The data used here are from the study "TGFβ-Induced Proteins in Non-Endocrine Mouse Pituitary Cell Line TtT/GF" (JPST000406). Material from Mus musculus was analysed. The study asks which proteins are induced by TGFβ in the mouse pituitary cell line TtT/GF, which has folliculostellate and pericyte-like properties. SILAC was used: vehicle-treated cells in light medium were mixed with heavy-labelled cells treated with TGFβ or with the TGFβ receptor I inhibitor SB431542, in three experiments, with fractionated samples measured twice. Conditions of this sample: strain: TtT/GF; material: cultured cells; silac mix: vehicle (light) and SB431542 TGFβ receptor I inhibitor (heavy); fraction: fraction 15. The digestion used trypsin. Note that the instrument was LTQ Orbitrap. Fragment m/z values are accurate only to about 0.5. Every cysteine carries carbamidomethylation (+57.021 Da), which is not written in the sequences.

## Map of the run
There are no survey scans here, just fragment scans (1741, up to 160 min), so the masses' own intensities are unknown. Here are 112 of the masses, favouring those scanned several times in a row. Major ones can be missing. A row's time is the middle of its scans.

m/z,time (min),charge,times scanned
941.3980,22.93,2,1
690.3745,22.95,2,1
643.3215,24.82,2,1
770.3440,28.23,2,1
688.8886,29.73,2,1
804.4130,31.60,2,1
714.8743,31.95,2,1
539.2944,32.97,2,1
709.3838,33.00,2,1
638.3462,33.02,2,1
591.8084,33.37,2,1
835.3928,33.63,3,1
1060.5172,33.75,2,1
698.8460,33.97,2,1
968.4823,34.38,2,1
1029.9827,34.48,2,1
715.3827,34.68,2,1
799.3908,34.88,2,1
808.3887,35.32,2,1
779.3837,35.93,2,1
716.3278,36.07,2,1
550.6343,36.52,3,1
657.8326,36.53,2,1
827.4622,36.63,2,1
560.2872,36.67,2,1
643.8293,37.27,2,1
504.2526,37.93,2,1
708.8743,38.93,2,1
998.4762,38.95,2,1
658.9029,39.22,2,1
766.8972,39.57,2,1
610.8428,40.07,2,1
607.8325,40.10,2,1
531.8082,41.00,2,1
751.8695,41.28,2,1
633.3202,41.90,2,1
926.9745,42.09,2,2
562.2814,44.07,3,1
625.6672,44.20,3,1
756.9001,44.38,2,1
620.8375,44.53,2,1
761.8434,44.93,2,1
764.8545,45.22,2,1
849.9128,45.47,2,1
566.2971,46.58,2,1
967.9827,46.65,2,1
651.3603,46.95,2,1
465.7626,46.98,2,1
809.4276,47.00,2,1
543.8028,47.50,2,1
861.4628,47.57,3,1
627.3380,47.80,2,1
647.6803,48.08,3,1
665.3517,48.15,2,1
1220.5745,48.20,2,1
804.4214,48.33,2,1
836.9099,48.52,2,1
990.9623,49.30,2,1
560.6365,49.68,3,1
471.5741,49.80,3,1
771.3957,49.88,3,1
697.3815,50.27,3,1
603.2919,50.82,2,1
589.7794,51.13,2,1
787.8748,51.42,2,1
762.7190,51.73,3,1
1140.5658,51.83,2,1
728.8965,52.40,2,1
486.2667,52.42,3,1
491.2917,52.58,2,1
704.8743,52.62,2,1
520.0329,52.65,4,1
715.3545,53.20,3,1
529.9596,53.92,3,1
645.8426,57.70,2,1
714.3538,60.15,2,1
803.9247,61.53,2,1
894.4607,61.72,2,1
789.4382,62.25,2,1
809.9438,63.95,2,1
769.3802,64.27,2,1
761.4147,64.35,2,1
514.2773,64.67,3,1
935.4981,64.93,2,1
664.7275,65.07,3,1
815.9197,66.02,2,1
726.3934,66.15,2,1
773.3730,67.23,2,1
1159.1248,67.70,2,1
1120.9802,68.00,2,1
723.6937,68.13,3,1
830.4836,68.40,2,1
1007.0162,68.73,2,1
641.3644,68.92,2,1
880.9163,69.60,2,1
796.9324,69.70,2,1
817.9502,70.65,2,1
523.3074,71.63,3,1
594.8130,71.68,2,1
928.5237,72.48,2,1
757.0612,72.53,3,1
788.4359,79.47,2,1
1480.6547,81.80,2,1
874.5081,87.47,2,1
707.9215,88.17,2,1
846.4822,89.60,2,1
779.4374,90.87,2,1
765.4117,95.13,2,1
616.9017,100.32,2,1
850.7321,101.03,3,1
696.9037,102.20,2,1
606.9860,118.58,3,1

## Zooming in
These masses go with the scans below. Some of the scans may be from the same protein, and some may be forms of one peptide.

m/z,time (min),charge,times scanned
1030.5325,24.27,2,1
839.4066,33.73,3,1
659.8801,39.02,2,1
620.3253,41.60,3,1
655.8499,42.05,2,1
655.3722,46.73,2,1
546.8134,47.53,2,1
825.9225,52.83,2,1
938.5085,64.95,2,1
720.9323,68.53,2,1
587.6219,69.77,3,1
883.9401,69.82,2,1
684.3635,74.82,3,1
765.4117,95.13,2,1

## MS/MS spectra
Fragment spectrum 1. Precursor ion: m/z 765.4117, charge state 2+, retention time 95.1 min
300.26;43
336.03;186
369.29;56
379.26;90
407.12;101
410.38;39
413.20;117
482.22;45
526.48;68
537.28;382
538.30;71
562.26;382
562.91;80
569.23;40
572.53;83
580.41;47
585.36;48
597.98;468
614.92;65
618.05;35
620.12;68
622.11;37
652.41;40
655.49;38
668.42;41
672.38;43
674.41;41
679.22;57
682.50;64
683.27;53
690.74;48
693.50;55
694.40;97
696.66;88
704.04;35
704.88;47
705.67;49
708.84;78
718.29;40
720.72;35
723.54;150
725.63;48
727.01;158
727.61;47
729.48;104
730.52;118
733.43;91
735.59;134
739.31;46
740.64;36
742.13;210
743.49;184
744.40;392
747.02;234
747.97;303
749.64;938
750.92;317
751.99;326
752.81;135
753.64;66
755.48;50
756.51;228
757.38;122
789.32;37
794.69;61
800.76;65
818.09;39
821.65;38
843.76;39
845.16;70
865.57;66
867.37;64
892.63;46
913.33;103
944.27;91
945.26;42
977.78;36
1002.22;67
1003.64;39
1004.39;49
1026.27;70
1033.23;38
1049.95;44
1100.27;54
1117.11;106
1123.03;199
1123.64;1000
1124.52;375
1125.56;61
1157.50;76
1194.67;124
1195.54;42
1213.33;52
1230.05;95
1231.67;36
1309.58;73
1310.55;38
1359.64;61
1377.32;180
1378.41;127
Proposed peptide: GYDAPLCNLILFK[+6.0201]
Certainty: very strong, 99%
Close rivals: none
From: Long-chain-fatty-acid--CoA ligase 4 (Acsl4, Q9QUJ7)
Assignments: {"300.26": "y2", "413.20": "y3", "526.48": "y4", "913.33": "y7", "1123.64": "y9", "562.26": "y9++", "1194.67": "y10", "597.98": "y10++", "1309.58": "y11", "336.03": "b3", "407.12": "b4", "1004.39": "b9", "1359.64": "b12-H2O", "379.26": "a4", "756.51": "prec-H2O++", "1124.52": "y9 13C", "1195.54": "y10 13C", "1310.55": "y11 13C"}

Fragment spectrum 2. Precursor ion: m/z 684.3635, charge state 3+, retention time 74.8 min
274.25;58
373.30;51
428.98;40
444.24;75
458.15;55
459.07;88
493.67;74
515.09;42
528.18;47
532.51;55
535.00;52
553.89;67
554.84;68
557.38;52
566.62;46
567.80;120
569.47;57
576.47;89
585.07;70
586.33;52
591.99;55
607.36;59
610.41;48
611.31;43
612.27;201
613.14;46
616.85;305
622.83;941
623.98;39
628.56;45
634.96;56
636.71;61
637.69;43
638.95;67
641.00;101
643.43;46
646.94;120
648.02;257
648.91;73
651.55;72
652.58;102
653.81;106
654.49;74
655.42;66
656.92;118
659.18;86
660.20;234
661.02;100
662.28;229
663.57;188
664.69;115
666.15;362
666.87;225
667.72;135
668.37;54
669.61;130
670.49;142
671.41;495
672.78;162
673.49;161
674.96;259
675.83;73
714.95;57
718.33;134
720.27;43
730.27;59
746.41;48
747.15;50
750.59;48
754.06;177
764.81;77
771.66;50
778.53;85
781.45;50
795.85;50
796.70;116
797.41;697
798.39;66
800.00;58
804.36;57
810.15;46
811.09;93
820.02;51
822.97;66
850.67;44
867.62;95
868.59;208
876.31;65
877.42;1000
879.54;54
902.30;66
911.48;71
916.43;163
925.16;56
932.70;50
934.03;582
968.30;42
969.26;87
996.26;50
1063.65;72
Proposed peptide: LALCSADSVAFPVLTHSTR[+6.0201]
Certainty: very strong, 99%
Close rivals: none
From: GTPase-activating protein and VPS9 domain-containing protein 1 (Gapvd1, Q6PAR5)
Assignments: {"607.36": "y5", "916.43": "y8", "1063.65": "y9", "567.80": "y10++", "718.33": "y13++", "754.06": "y14++", "797.41": "y15++", "877.42": "y16++", "934.03": "y17++", "646.94": "y18+++", "458.15": "b4", "616.85": "b12++", "666.15": "b13++", "868.59": "y16-H2O++", "459.07": "y8++ or b9++"}

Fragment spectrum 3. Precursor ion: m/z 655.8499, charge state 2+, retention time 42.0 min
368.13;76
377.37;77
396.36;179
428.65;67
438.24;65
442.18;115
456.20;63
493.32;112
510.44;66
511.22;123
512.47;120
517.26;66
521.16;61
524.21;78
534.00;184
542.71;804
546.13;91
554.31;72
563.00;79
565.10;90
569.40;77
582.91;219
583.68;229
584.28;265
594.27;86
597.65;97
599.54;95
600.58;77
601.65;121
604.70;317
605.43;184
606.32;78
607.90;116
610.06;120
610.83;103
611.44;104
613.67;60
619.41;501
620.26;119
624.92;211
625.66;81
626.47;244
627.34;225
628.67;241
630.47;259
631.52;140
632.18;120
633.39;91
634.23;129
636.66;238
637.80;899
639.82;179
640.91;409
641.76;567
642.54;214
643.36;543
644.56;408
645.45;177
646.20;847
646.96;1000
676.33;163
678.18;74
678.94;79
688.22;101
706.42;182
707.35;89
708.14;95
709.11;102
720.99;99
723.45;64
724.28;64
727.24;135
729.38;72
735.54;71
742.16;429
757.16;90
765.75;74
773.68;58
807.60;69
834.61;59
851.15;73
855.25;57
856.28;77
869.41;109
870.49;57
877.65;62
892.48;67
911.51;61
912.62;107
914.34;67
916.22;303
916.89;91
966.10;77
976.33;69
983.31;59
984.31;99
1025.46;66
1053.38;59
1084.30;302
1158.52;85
Proposed peptide: LLTQLHYCEK[+6.0201]
Certainty: very strong, 99%
Close rivals: none
From: Histidine--tRNA ligase, mitochondrial (Hars2, Q99KK9)
Assignments: {"442.18": "y3", "742.16": "y5", "855.25": "y6", "983.31": "y7", "1084.30": "y8", "542.71": "y8++", "456.20": "b4", "569.40": "b5", "706.42": "b6", "869.41": "b7", "1158.52": "b9", "724.28": "y5-H2O", "438.24": "b4-H2O", "688.22": "b6-H2O", "646.96": "prec-H2O++", "707.35": "b6 13C", "870.49": "b7 13C"}

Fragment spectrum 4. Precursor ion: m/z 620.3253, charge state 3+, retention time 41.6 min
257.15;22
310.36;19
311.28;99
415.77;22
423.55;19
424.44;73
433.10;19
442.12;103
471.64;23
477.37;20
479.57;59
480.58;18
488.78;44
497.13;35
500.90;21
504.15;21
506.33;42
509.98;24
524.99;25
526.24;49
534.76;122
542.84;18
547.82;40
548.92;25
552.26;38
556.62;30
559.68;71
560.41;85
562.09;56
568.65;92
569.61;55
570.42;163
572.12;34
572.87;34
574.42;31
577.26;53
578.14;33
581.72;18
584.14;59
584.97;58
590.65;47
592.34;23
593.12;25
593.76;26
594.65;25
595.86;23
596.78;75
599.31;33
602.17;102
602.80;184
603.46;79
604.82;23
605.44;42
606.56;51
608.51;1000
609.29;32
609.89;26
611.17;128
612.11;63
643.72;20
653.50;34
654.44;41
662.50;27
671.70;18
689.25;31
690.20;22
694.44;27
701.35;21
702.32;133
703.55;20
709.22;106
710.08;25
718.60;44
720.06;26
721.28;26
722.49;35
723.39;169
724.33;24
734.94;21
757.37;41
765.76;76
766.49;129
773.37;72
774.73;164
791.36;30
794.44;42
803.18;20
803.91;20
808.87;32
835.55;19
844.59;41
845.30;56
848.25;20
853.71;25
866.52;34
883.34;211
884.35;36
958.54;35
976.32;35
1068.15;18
Proposed peptide: EIVHIQAGQCGNQIGTK[+6.0201]
Certainty: very strong, 99%
Close rivals: none
From: Tubulin beta-6 chain (Tubb6, Q922F4)
Assignments: {"311.28": "y3", "424.44": "y4", "723.39": "y7", "883.34": "y8", "442.12": "y8++", "534.76": "y10++", "570.42": "y11++", "592.34": "b5", "568.65": "b10++", "702.32": "b6-H2O", "774.73": "b14++ or b7-NH3", "724.33": "y7 13C", "884.35": "y8 13C"}

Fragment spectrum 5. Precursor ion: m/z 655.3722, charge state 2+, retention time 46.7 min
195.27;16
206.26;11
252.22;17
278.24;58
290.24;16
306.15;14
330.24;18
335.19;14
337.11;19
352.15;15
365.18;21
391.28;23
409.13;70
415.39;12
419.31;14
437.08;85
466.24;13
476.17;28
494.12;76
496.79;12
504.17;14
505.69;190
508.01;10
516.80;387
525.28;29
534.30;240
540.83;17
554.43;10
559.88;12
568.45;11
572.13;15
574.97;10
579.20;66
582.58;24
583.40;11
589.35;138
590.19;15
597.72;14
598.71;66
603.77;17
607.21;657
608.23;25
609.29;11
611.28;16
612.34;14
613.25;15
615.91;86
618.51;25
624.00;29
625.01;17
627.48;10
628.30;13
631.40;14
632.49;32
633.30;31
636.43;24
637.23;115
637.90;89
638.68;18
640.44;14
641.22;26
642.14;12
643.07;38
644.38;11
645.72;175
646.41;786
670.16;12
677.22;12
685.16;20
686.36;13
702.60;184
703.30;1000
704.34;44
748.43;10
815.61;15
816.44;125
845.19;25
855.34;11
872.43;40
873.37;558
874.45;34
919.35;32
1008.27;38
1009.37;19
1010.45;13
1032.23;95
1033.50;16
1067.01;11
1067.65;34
Proposed peptide: LEGHGLPTNLPR[+6.0201]
Certainty: very strong, 99%
Close rivals: none
From: EH domain-containing protein 2 (Ehd2, Q8BH64)
Assignments: {"278.24": "y2", "391.28": "y3", "703.30": "y6", "816.44": "y7", "873.37": "y8", "505.69": "y9++", "1067.65": "y10", "534.30": "y10++", "598.71": "y11++", "437.08": "b4", "494.12": "b5", "607.21": "b6", "919.35": "b9", "516.80": "b10++", "476.17": "b5-H2O", "409.13": "a4", "579.20": "a6", "589.35": "b6-H2O or y5-NH3", "646.41": "prec-H2O++", "608.23": "b6 13C", "874.45": "y8 13C"}

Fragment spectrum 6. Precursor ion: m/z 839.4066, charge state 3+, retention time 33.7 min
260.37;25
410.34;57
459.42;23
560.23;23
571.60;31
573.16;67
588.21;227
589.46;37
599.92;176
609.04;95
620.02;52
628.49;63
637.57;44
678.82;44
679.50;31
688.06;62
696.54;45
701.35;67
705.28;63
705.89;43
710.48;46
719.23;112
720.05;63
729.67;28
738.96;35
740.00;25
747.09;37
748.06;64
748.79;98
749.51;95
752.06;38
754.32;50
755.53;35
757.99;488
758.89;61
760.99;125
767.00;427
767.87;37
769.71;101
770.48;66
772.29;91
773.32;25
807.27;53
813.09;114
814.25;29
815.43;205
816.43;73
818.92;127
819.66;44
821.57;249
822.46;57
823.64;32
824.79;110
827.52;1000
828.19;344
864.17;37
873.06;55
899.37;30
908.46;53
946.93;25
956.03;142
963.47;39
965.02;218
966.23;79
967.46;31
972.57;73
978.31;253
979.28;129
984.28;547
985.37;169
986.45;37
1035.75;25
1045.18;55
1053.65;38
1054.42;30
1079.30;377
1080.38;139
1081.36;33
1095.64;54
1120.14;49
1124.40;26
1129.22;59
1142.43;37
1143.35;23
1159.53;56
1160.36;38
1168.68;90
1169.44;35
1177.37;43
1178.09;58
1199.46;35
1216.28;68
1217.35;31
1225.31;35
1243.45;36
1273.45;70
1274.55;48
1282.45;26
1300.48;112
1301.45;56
Proposed peptide: R[+6.0201]PGAAEPSPDGTTGHTYNQYTQR[+6.0201]
Certainty: very strong, 99%
Close rivals: none
From: Fibronectin (Fn1, P11276)
Assignments: {"573.16": "y4", "701.35": "y5", "978.31": "y7", "1079.30": "y8", "609.04": "y9++", "1273.45": "y10", "767.00": "y13++", "824.79": "y14++", "965.02": "y17++", "588.21": "b6", "772.29": "b8", "984.28": "b10", "1142.43": "b12", "1243.45": "b13", "1300.48": "b14", "719.23": "b15++", "769.71": "b16++", "757.99": "y13-H2O++", "956.03": "y17-H2O++", "760.99": "b16-H2O++", "815.43": "y6 or y14-H2O++", "1168.68": "b22++ or y22-H2O++", "773.32": "b8 13C", "979.28": "y7 13C", "985.37": "b10 13C", "1080.38": "y8 13C", "1143.35": "b12 13C", "1274.55": "y10 13C", "1301.45": "b14 13C"}

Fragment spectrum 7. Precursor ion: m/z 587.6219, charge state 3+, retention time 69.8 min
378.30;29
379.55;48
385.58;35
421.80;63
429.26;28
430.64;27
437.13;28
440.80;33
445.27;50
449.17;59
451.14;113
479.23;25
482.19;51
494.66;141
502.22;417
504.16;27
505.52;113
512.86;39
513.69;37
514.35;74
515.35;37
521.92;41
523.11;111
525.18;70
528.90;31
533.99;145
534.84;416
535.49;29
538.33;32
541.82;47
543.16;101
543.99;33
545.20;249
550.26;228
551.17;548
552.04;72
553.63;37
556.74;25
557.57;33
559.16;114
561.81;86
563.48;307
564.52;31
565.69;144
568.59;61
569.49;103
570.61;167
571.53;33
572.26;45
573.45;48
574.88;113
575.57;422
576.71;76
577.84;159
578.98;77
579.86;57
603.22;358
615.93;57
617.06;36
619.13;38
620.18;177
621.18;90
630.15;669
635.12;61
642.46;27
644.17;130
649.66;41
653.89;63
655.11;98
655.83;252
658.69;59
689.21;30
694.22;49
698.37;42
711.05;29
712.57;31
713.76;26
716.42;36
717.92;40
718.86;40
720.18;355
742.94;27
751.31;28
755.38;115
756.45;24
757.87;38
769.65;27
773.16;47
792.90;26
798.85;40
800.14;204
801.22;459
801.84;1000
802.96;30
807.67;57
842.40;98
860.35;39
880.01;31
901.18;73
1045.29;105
Proposed peptide: DIHFMPCSGLTGANIK
Certainty: weak, 50%
Close rivals: DIHFMPCSGLTGANLK - weak, 50%
Mass alone cannot separate the I and L versions.
From: Eukaryotic peptide chain release factor GTP-binding subunit ERF3B (Gspt2, Q149F3) (or a close relative)
Assignments (top candidate): {"445.27": "y4", "502.22": "y5", "603.22": "y6", "716.42": "y7", "860.35": "y9", "559.16": "y11++", "644.17": "b5", "901.18": "b7", "451.14": "b7++", "494.66": "b8++", "1045.29": "b9", "523.11": "b9++", "630.15": "b11++", "550.26": "y11-H2O++"}

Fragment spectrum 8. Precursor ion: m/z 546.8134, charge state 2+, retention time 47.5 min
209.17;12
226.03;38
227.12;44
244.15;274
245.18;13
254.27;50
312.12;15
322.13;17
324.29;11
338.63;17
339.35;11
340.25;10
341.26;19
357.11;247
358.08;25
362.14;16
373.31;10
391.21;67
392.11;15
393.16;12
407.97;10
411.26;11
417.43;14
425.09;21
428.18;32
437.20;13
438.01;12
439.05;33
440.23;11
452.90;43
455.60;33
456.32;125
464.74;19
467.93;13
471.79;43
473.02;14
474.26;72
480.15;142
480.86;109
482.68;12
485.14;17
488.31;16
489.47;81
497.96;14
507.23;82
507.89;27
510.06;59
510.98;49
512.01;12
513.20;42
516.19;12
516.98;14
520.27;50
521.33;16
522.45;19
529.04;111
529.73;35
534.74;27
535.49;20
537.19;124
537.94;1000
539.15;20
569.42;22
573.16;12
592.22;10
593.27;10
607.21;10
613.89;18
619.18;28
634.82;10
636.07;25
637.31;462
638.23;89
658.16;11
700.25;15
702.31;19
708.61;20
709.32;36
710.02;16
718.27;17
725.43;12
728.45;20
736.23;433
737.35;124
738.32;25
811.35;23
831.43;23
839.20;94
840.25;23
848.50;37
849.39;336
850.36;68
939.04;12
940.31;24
Proposed peptide: DQLVVFHTK[+6.0201]
Certainty: very strong, 99%
Close rivals: none
From: Unconventional myosin-Id (Myo1d, Q5SYD0)
Assignments: {"254.27": "y2", "391.21": "y3", "637.31": "y5", "736.23": "y6", "849.39": "y7", "489.47": "y8++", "244.15": "b2", "357.11": "b3", "456.32": "b4", "839.20": "b7", "940.31": "b8", "520.27": "y4-H2O", "831.43": "y7-H2O", "480.15": "y8-H2O++", "226.03": "b2-H2O", "227.12": "b2-NH3", "439.05": "b4-NH3", "537.19": "b5-H2O", "428.18": "a4", "811.35": "a7", "537.94": "prec-H2O++", "358.08": "b3 13C", "392.11": "y3 13C", "440.23": "b4-NH3 13C", "521.33": "y4-H2O 13C", "638.23": "y5 13C", "737.35": "y6 13C", "840.25": "b7 13C", "850.36": "y7 13C"}

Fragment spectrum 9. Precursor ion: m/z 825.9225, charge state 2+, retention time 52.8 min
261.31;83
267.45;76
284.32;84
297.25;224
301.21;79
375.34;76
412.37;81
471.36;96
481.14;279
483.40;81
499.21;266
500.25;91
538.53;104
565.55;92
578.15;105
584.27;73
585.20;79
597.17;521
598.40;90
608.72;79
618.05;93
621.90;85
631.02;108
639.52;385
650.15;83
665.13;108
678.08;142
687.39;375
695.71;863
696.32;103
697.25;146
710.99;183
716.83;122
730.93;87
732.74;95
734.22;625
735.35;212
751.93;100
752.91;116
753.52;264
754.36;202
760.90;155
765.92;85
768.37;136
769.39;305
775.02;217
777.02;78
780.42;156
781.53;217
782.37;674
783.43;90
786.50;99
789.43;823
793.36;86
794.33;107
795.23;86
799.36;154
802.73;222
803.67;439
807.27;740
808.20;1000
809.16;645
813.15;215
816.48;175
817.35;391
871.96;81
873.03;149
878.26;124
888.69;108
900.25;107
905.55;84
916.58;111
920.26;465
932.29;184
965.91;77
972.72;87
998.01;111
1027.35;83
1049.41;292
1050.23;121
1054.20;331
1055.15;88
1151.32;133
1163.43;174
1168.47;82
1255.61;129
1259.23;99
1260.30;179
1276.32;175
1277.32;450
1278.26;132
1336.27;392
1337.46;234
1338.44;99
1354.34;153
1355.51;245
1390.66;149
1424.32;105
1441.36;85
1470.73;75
Proposed peptide: IFINNEWHNSVSGK[+6.0201]
Certainty: very strong, 99%
Close rivals: none
From: Aldehyde dehydrogenase 1A1 (Aldh1a1, P24549)
Assignments: {"597.17": "y6", "734.22": "y7", "920.26": "y8", "1049.41": "y9", "1163.43": "y10", "1277.32": "y11", "639.52": "y11++", "1390.66": "y12", "695.71": "y12++", "769.39": "y13++", "1054.20": "b8", "1168.47": "b9", "1255.61": "b10", "1354.34": "b11", "1441.36": "b12", "584.27": "b5-H2O", "585.20": "b5-NH3", "900.25": "b7-NH3", "1151.32": "b9-NH3", "1470.73": "a13", "735.35": "y7 13C", "1050.23": "y9 13C", "1055.15": "b8 13C", "1278.26": "y11 13C"}

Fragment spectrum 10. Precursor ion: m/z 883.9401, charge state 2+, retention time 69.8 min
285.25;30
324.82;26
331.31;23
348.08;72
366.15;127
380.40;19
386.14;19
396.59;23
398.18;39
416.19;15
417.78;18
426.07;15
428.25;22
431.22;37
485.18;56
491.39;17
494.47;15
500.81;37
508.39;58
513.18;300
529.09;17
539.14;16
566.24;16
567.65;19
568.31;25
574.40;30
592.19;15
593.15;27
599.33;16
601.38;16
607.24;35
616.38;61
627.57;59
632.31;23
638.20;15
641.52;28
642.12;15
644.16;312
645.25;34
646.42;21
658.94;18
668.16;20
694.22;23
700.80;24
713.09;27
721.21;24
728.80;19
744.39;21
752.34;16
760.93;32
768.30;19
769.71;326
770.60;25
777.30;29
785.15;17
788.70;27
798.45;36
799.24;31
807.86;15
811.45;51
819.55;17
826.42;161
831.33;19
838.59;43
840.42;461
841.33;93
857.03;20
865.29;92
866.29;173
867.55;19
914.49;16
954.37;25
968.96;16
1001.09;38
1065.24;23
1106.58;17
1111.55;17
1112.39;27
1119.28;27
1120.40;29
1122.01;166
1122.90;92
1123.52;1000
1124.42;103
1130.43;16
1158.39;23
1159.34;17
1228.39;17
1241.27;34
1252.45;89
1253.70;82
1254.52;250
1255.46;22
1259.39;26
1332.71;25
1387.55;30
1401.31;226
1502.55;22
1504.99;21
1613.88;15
Proposed peptide: DIHFMPCSGLTGANIK[+6.0201]
Certainty: weak, 50%
Close rivals: DIHFMPCSGLTGANLK[+6.0201] - weak, 50%
Mass alone cannot separate the I and L versions.
From: Eukaryotic peptide chain release factor GTP-binding subunit ERF3B (Gspt2, Q149F3) (or a close relative)
Assignments (top candidate): {"508.39": "y5", "866.29": "y9", "1123.52": "y11", "1254.52": "y12", "1401.31": "y13", "769.71": "y14++", "826.42": "y15++", "366.15": "b3", "513.18": "b4", "644.16": "b5", "1158.39": "b10", "1259.39": "b11", "1387.55": "b13", "348.08": "b3-H2O", "485.18": "a4", "645.25": "b5 13C", "1124.42": "y11 13C", "1159.34": "b10 13C", "1255.46": "y12 13C"}

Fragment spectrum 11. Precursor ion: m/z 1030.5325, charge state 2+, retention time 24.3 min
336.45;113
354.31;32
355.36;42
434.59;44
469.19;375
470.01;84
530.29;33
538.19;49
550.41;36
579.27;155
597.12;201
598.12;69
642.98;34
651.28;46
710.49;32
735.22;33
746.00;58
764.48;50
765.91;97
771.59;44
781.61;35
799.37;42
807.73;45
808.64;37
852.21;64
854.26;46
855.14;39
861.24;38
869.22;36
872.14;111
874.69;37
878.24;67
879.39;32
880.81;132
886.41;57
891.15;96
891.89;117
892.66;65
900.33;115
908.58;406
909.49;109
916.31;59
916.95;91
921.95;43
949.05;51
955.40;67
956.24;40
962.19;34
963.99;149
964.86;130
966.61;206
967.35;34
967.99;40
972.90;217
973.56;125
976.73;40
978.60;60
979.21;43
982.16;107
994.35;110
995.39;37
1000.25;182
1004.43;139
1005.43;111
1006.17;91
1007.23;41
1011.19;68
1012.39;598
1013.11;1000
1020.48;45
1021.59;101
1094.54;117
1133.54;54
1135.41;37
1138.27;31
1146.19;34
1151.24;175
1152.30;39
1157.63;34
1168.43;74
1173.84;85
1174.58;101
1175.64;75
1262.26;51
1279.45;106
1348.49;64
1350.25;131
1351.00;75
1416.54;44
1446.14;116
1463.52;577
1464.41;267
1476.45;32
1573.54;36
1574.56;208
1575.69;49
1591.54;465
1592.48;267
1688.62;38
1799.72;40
Proposed peptide: DLAETNNQHQQALKPQPK
Certainty: very strong, 99%
Close rivals: none
From: Golgi membrane protein 1 (Golm1, Q91XA2)
Assignments: {"469.19": "y4", "597.12": "y5", "1174.58": "y10", "1416.54": "y12", "765.91": "y13++", "880.81": "y15++", "916.31": "y16++", "972.90": "y17++", "1151.24": "b10", "1279.45": "b11", "1350.25": "b12", "1463.52": "b13", "1591.54": "b14", "1688.62": "b15", "908.58": "b16++", "963.99": "y17-H2O++", "869.22": "b8-NH3", "1006.17": "b9-NH3", "1262.26": "b11-NH3", "1573.54": "b14-H2O", "1574.56": "b14-NH3", "1799.72": "b16-NH3", "1021.59": "prec-H2O++", "470.01": "y4 13C", "598.12": "y5 13C", "1007.23": "b9-NH3 13C", "1152.30": "b10 13C", "1175.64": "y10 13C", "1464.41": "b13 13C", "1575.69": "b14-NH3 13C", "1592.48": "b14 13C"}

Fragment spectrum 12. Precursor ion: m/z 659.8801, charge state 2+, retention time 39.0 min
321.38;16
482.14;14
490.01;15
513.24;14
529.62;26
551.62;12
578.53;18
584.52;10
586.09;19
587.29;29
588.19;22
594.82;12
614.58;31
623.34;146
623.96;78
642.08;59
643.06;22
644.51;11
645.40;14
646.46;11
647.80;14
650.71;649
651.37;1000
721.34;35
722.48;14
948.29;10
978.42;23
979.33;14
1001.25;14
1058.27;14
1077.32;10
Proposed peptide: QLEQVHAVIGPK
Certainty: very strong, 99%
Close rivals: none
From: Protein prune homolog 2 (Prune2, Q52KR3)
Assignments: {"721.34": "y7", "650.71": "prec-H2O++", "722.48": "y7 13C"}

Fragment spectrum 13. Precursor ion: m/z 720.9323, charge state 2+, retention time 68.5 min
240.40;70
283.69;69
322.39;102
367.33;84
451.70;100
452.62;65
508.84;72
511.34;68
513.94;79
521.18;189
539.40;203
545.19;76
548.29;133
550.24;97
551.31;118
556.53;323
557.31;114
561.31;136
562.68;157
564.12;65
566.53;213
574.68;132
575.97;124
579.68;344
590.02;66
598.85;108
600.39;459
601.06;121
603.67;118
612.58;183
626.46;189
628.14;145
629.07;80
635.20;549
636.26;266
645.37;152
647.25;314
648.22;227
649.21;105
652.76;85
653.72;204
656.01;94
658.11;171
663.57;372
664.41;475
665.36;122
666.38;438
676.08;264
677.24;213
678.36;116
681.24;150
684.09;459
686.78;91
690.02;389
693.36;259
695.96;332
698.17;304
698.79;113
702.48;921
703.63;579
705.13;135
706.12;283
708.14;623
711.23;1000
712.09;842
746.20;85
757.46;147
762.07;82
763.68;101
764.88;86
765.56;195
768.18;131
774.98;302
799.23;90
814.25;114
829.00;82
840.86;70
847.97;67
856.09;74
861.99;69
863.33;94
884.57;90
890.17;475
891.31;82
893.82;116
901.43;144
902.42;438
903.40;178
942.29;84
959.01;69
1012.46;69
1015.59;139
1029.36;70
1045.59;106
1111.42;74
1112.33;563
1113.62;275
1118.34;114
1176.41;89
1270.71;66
Proposed peptide: LGASPLHVDLATLK[+6.0201]
Certainty: very strong, 99%
Close rivals: none
From: V-type proton ATPase subunit S1 (Atp6ap1, Q9R1Q9)
Assignments: {"551.31": "y5", "666.38": "y6", "902.42": "y8", "451.70": "y8++", "1112.33": "y10", "556.53": "y10++", "600.39": "y11++", "664.41": "y13++", "676.08": "b7", "774.98": "b8", "890.17": "b9", "521.18": "b6-H2O", "658.11": "b7-H2O", "891.31": "b9 13C", "903.40": "y8 13C"}

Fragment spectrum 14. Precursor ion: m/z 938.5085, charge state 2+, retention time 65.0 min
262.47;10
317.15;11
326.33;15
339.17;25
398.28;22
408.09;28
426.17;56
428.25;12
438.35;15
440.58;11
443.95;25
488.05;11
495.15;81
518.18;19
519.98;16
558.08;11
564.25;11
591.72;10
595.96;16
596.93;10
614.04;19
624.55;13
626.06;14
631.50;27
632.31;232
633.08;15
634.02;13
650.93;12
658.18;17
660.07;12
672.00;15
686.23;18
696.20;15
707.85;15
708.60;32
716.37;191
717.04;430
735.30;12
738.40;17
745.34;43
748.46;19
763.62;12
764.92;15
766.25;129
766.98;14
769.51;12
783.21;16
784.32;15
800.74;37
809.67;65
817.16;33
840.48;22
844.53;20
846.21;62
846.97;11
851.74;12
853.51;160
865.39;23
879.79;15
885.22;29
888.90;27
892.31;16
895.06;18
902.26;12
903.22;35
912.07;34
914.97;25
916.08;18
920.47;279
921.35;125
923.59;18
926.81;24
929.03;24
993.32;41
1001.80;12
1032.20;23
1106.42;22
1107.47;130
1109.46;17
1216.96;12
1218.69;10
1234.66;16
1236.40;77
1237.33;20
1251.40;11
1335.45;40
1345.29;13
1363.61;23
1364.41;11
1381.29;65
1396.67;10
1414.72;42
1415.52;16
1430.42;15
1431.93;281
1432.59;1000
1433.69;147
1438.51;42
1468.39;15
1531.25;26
Proposed peptide: VASSVPVENFTIHGGLSR[+6.0201]
Certainty: very strong, 99%
Close rivals: none
From: 2-oxoglutarate dehydrogenase complex component E1 (Ogdh, Q60597)
Assignments: {"495.15": "y5", "632.31": "y6", "745.34": "y7", "846.21": "y8", "993.32": "y9", "1107.47": "y10", "1236.40": "y11", "1335.45": "y12", "1432.59": "y13", "717.04": "y13++", "766.25": "y14++", "809.67": "y15++", "853.51": "y16++", "888.90": "y17++", "443.95": "b5", "1438.51": "b14", "1414.72": "y13-H2O", "800.74": "y15-H2O++", "426.17": "b5-H2O", "865.39": "b9-H2O", "1363.61": "b13-H2O", "1237.33": "y11 13C", "1433.69": "y13 13C"}

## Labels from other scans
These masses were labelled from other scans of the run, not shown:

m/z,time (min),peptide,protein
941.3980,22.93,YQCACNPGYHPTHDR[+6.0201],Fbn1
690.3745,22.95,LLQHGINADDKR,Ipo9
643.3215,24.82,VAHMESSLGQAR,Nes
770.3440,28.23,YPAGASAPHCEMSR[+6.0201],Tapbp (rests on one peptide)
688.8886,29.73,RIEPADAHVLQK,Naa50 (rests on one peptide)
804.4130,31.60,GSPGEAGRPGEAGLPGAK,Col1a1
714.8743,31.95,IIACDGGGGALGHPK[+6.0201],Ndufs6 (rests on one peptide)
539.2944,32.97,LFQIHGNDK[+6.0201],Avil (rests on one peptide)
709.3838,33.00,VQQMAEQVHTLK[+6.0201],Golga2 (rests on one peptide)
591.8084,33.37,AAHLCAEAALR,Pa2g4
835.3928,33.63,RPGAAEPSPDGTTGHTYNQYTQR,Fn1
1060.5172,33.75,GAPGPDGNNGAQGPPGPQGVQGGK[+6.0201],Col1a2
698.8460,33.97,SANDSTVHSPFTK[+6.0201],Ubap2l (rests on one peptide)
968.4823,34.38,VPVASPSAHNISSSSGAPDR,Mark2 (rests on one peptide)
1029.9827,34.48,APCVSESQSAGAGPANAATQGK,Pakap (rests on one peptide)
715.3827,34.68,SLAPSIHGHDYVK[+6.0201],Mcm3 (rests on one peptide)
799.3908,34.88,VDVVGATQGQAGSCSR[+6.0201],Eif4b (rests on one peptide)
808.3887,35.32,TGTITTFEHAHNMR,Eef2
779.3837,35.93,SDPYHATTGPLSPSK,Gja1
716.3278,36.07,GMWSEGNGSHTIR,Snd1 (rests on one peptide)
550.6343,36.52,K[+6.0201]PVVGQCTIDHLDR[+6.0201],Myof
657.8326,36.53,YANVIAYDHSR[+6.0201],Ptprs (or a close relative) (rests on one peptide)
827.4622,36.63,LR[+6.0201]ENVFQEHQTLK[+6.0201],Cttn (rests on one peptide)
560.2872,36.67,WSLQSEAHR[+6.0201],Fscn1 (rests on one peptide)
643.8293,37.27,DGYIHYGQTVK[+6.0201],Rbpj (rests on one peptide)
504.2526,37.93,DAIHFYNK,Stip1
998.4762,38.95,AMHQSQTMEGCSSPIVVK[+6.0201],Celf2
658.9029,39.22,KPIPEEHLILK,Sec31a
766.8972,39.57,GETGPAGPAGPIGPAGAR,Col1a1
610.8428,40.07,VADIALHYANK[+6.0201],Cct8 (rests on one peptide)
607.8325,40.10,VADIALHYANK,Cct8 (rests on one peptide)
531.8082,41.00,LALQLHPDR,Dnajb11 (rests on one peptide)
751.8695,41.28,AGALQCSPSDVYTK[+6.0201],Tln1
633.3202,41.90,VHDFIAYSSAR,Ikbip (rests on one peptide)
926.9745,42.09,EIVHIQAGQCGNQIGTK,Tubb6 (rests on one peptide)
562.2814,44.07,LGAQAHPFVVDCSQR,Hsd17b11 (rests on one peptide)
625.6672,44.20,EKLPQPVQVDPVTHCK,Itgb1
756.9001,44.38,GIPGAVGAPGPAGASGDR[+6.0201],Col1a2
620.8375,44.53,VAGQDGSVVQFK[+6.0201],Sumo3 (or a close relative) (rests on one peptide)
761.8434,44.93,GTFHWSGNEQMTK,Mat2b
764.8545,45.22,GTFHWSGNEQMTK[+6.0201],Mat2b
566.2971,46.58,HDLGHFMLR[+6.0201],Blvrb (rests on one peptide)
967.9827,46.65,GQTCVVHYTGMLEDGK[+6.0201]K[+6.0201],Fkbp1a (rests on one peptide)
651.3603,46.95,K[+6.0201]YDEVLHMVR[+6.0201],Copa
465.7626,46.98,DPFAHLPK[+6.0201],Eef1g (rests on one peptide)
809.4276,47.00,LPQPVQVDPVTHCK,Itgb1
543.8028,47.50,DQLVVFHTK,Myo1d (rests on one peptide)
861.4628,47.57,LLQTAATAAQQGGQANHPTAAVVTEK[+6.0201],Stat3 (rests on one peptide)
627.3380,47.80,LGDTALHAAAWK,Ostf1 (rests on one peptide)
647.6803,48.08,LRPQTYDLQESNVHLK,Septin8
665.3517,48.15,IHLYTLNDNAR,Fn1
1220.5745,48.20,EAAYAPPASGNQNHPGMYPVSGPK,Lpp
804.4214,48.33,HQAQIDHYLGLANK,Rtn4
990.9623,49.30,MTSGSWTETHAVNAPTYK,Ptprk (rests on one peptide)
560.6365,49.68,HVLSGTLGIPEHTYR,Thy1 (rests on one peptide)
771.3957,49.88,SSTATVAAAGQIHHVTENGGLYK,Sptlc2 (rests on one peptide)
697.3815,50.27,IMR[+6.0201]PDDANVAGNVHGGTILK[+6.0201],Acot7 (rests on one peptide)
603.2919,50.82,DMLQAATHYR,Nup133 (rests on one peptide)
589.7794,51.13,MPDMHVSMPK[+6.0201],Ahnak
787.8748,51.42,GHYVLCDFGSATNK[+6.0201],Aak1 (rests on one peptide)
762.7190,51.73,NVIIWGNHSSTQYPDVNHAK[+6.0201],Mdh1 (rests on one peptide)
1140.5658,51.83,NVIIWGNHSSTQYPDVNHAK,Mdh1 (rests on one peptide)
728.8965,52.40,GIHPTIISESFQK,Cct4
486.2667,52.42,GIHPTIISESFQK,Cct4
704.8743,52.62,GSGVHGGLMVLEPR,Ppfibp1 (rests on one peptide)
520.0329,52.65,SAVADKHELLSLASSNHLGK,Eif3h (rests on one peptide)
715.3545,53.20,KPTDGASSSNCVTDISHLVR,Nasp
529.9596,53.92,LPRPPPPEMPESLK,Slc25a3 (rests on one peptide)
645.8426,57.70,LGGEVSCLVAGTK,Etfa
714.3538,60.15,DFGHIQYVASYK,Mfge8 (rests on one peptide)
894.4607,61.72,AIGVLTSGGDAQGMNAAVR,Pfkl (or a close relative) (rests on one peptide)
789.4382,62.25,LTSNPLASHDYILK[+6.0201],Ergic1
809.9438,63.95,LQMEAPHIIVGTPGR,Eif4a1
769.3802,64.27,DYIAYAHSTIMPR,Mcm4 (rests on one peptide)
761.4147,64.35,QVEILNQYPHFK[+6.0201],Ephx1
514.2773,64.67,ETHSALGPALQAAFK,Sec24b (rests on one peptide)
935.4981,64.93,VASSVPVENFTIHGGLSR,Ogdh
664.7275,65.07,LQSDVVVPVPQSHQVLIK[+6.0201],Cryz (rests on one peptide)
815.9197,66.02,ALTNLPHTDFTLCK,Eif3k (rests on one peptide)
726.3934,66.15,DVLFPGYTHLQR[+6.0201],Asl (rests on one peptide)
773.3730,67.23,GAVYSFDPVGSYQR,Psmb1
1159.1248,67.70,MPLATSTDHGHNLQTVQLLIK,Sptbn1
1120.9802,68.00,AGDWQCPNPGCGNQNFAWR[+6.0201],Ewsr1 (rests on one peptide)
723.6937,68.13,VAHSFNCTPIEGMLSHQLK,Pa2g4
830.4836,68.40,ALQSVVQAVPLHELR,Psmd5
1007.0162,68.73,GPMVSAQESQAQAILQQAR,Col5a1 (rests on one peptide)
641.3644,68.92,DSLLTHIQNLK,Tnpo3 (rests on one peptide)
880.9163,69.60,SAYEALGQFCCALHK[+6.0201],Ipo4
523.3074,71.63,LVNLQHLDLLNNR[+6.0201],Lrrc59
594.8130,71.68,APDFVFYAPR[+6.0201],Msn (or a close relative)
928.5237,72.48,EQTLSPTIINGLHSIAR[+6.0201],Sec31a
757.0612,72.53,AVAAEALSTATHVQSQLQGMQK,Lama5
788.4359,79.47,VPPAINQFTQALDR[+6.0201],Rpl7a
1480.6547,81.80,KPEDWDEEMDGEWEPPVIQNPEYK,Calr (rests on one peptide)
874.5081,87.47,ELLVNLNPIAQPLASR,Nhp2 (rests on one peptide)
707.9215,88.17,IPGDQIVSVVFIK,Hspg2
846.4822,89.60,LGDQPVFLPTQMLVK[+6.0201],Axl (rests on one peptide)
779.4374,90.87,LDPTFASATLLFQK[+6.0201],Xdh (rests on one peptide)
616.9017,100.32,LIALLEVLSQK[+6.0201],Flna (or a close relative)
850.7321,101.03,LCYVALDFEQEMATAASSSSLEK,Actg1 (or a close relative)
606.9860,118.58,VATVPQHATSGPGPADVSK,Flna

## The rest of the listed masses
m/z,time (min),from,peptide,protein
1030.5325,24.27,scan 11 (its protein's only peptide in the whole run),DLAETNNQHQQALKPQPK,Golm1 (rests on one peptide)
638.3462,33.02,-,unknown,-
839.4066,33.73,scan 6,R[+6.0201]PGAAEPSPDGTTGHTYNQYTQR[+6.0201],Fn1
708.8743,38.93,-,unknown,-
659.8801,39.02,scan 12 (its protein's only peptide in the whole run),QLEQVHAVIGPK,Prune2 (rests on one peptide)
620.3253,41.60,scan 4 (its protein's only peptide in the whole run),EIVHIQAGQCGNQIGTK[+6.0201],Tubb6 (rests on one peptide)
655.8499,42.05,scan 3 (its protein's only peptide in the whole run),LLTQLHYCEK[+6.0201],Hars2 (rests on one peptide)
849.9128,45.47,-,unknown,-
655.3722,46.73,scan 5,LEGHGLPTNLPR[+6.0201],Ehd2
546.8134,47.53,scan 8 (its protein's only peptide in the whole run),DQLVVFHTK[+6.0201],Myo1d (rests on one peptide)
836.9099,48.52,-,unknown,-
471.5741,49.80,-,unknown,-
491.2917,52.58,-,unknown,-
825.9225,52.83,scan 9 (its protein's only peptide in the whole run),IFINNEWHNSVSGK[+6.0201],Aldh1a1 (rests on one peptide)
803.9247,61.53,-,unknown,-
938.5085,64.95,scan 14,VASSVPVENFTIHGGLSR[+6.0201],Ogdh
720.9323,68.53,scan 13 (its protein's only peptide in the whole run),LGASPLHVDLATLK[+6.0201],Atp6ap1 (rests on one peptide)
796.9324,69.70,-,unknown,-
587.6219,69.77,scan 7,DIHFMPCSGLTGANIK (I or L uncertain),Gspt2 (or a close relative)
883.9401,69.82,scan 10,DIHFMPCSGLTGANIK[+6.0201] (I or L uncertain),Gspt2 (or a close relative)
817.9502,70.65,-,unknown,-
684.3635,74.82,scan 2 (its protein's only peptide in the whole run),LALCSADSVAFPVLTHSTR[+6.0201],Gapvd1 (rests on one peptide)
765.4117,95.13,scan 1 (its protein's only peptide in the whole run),GYDAPLCNLILFK[+6.0201],Acsl4 (rests on one peptide)
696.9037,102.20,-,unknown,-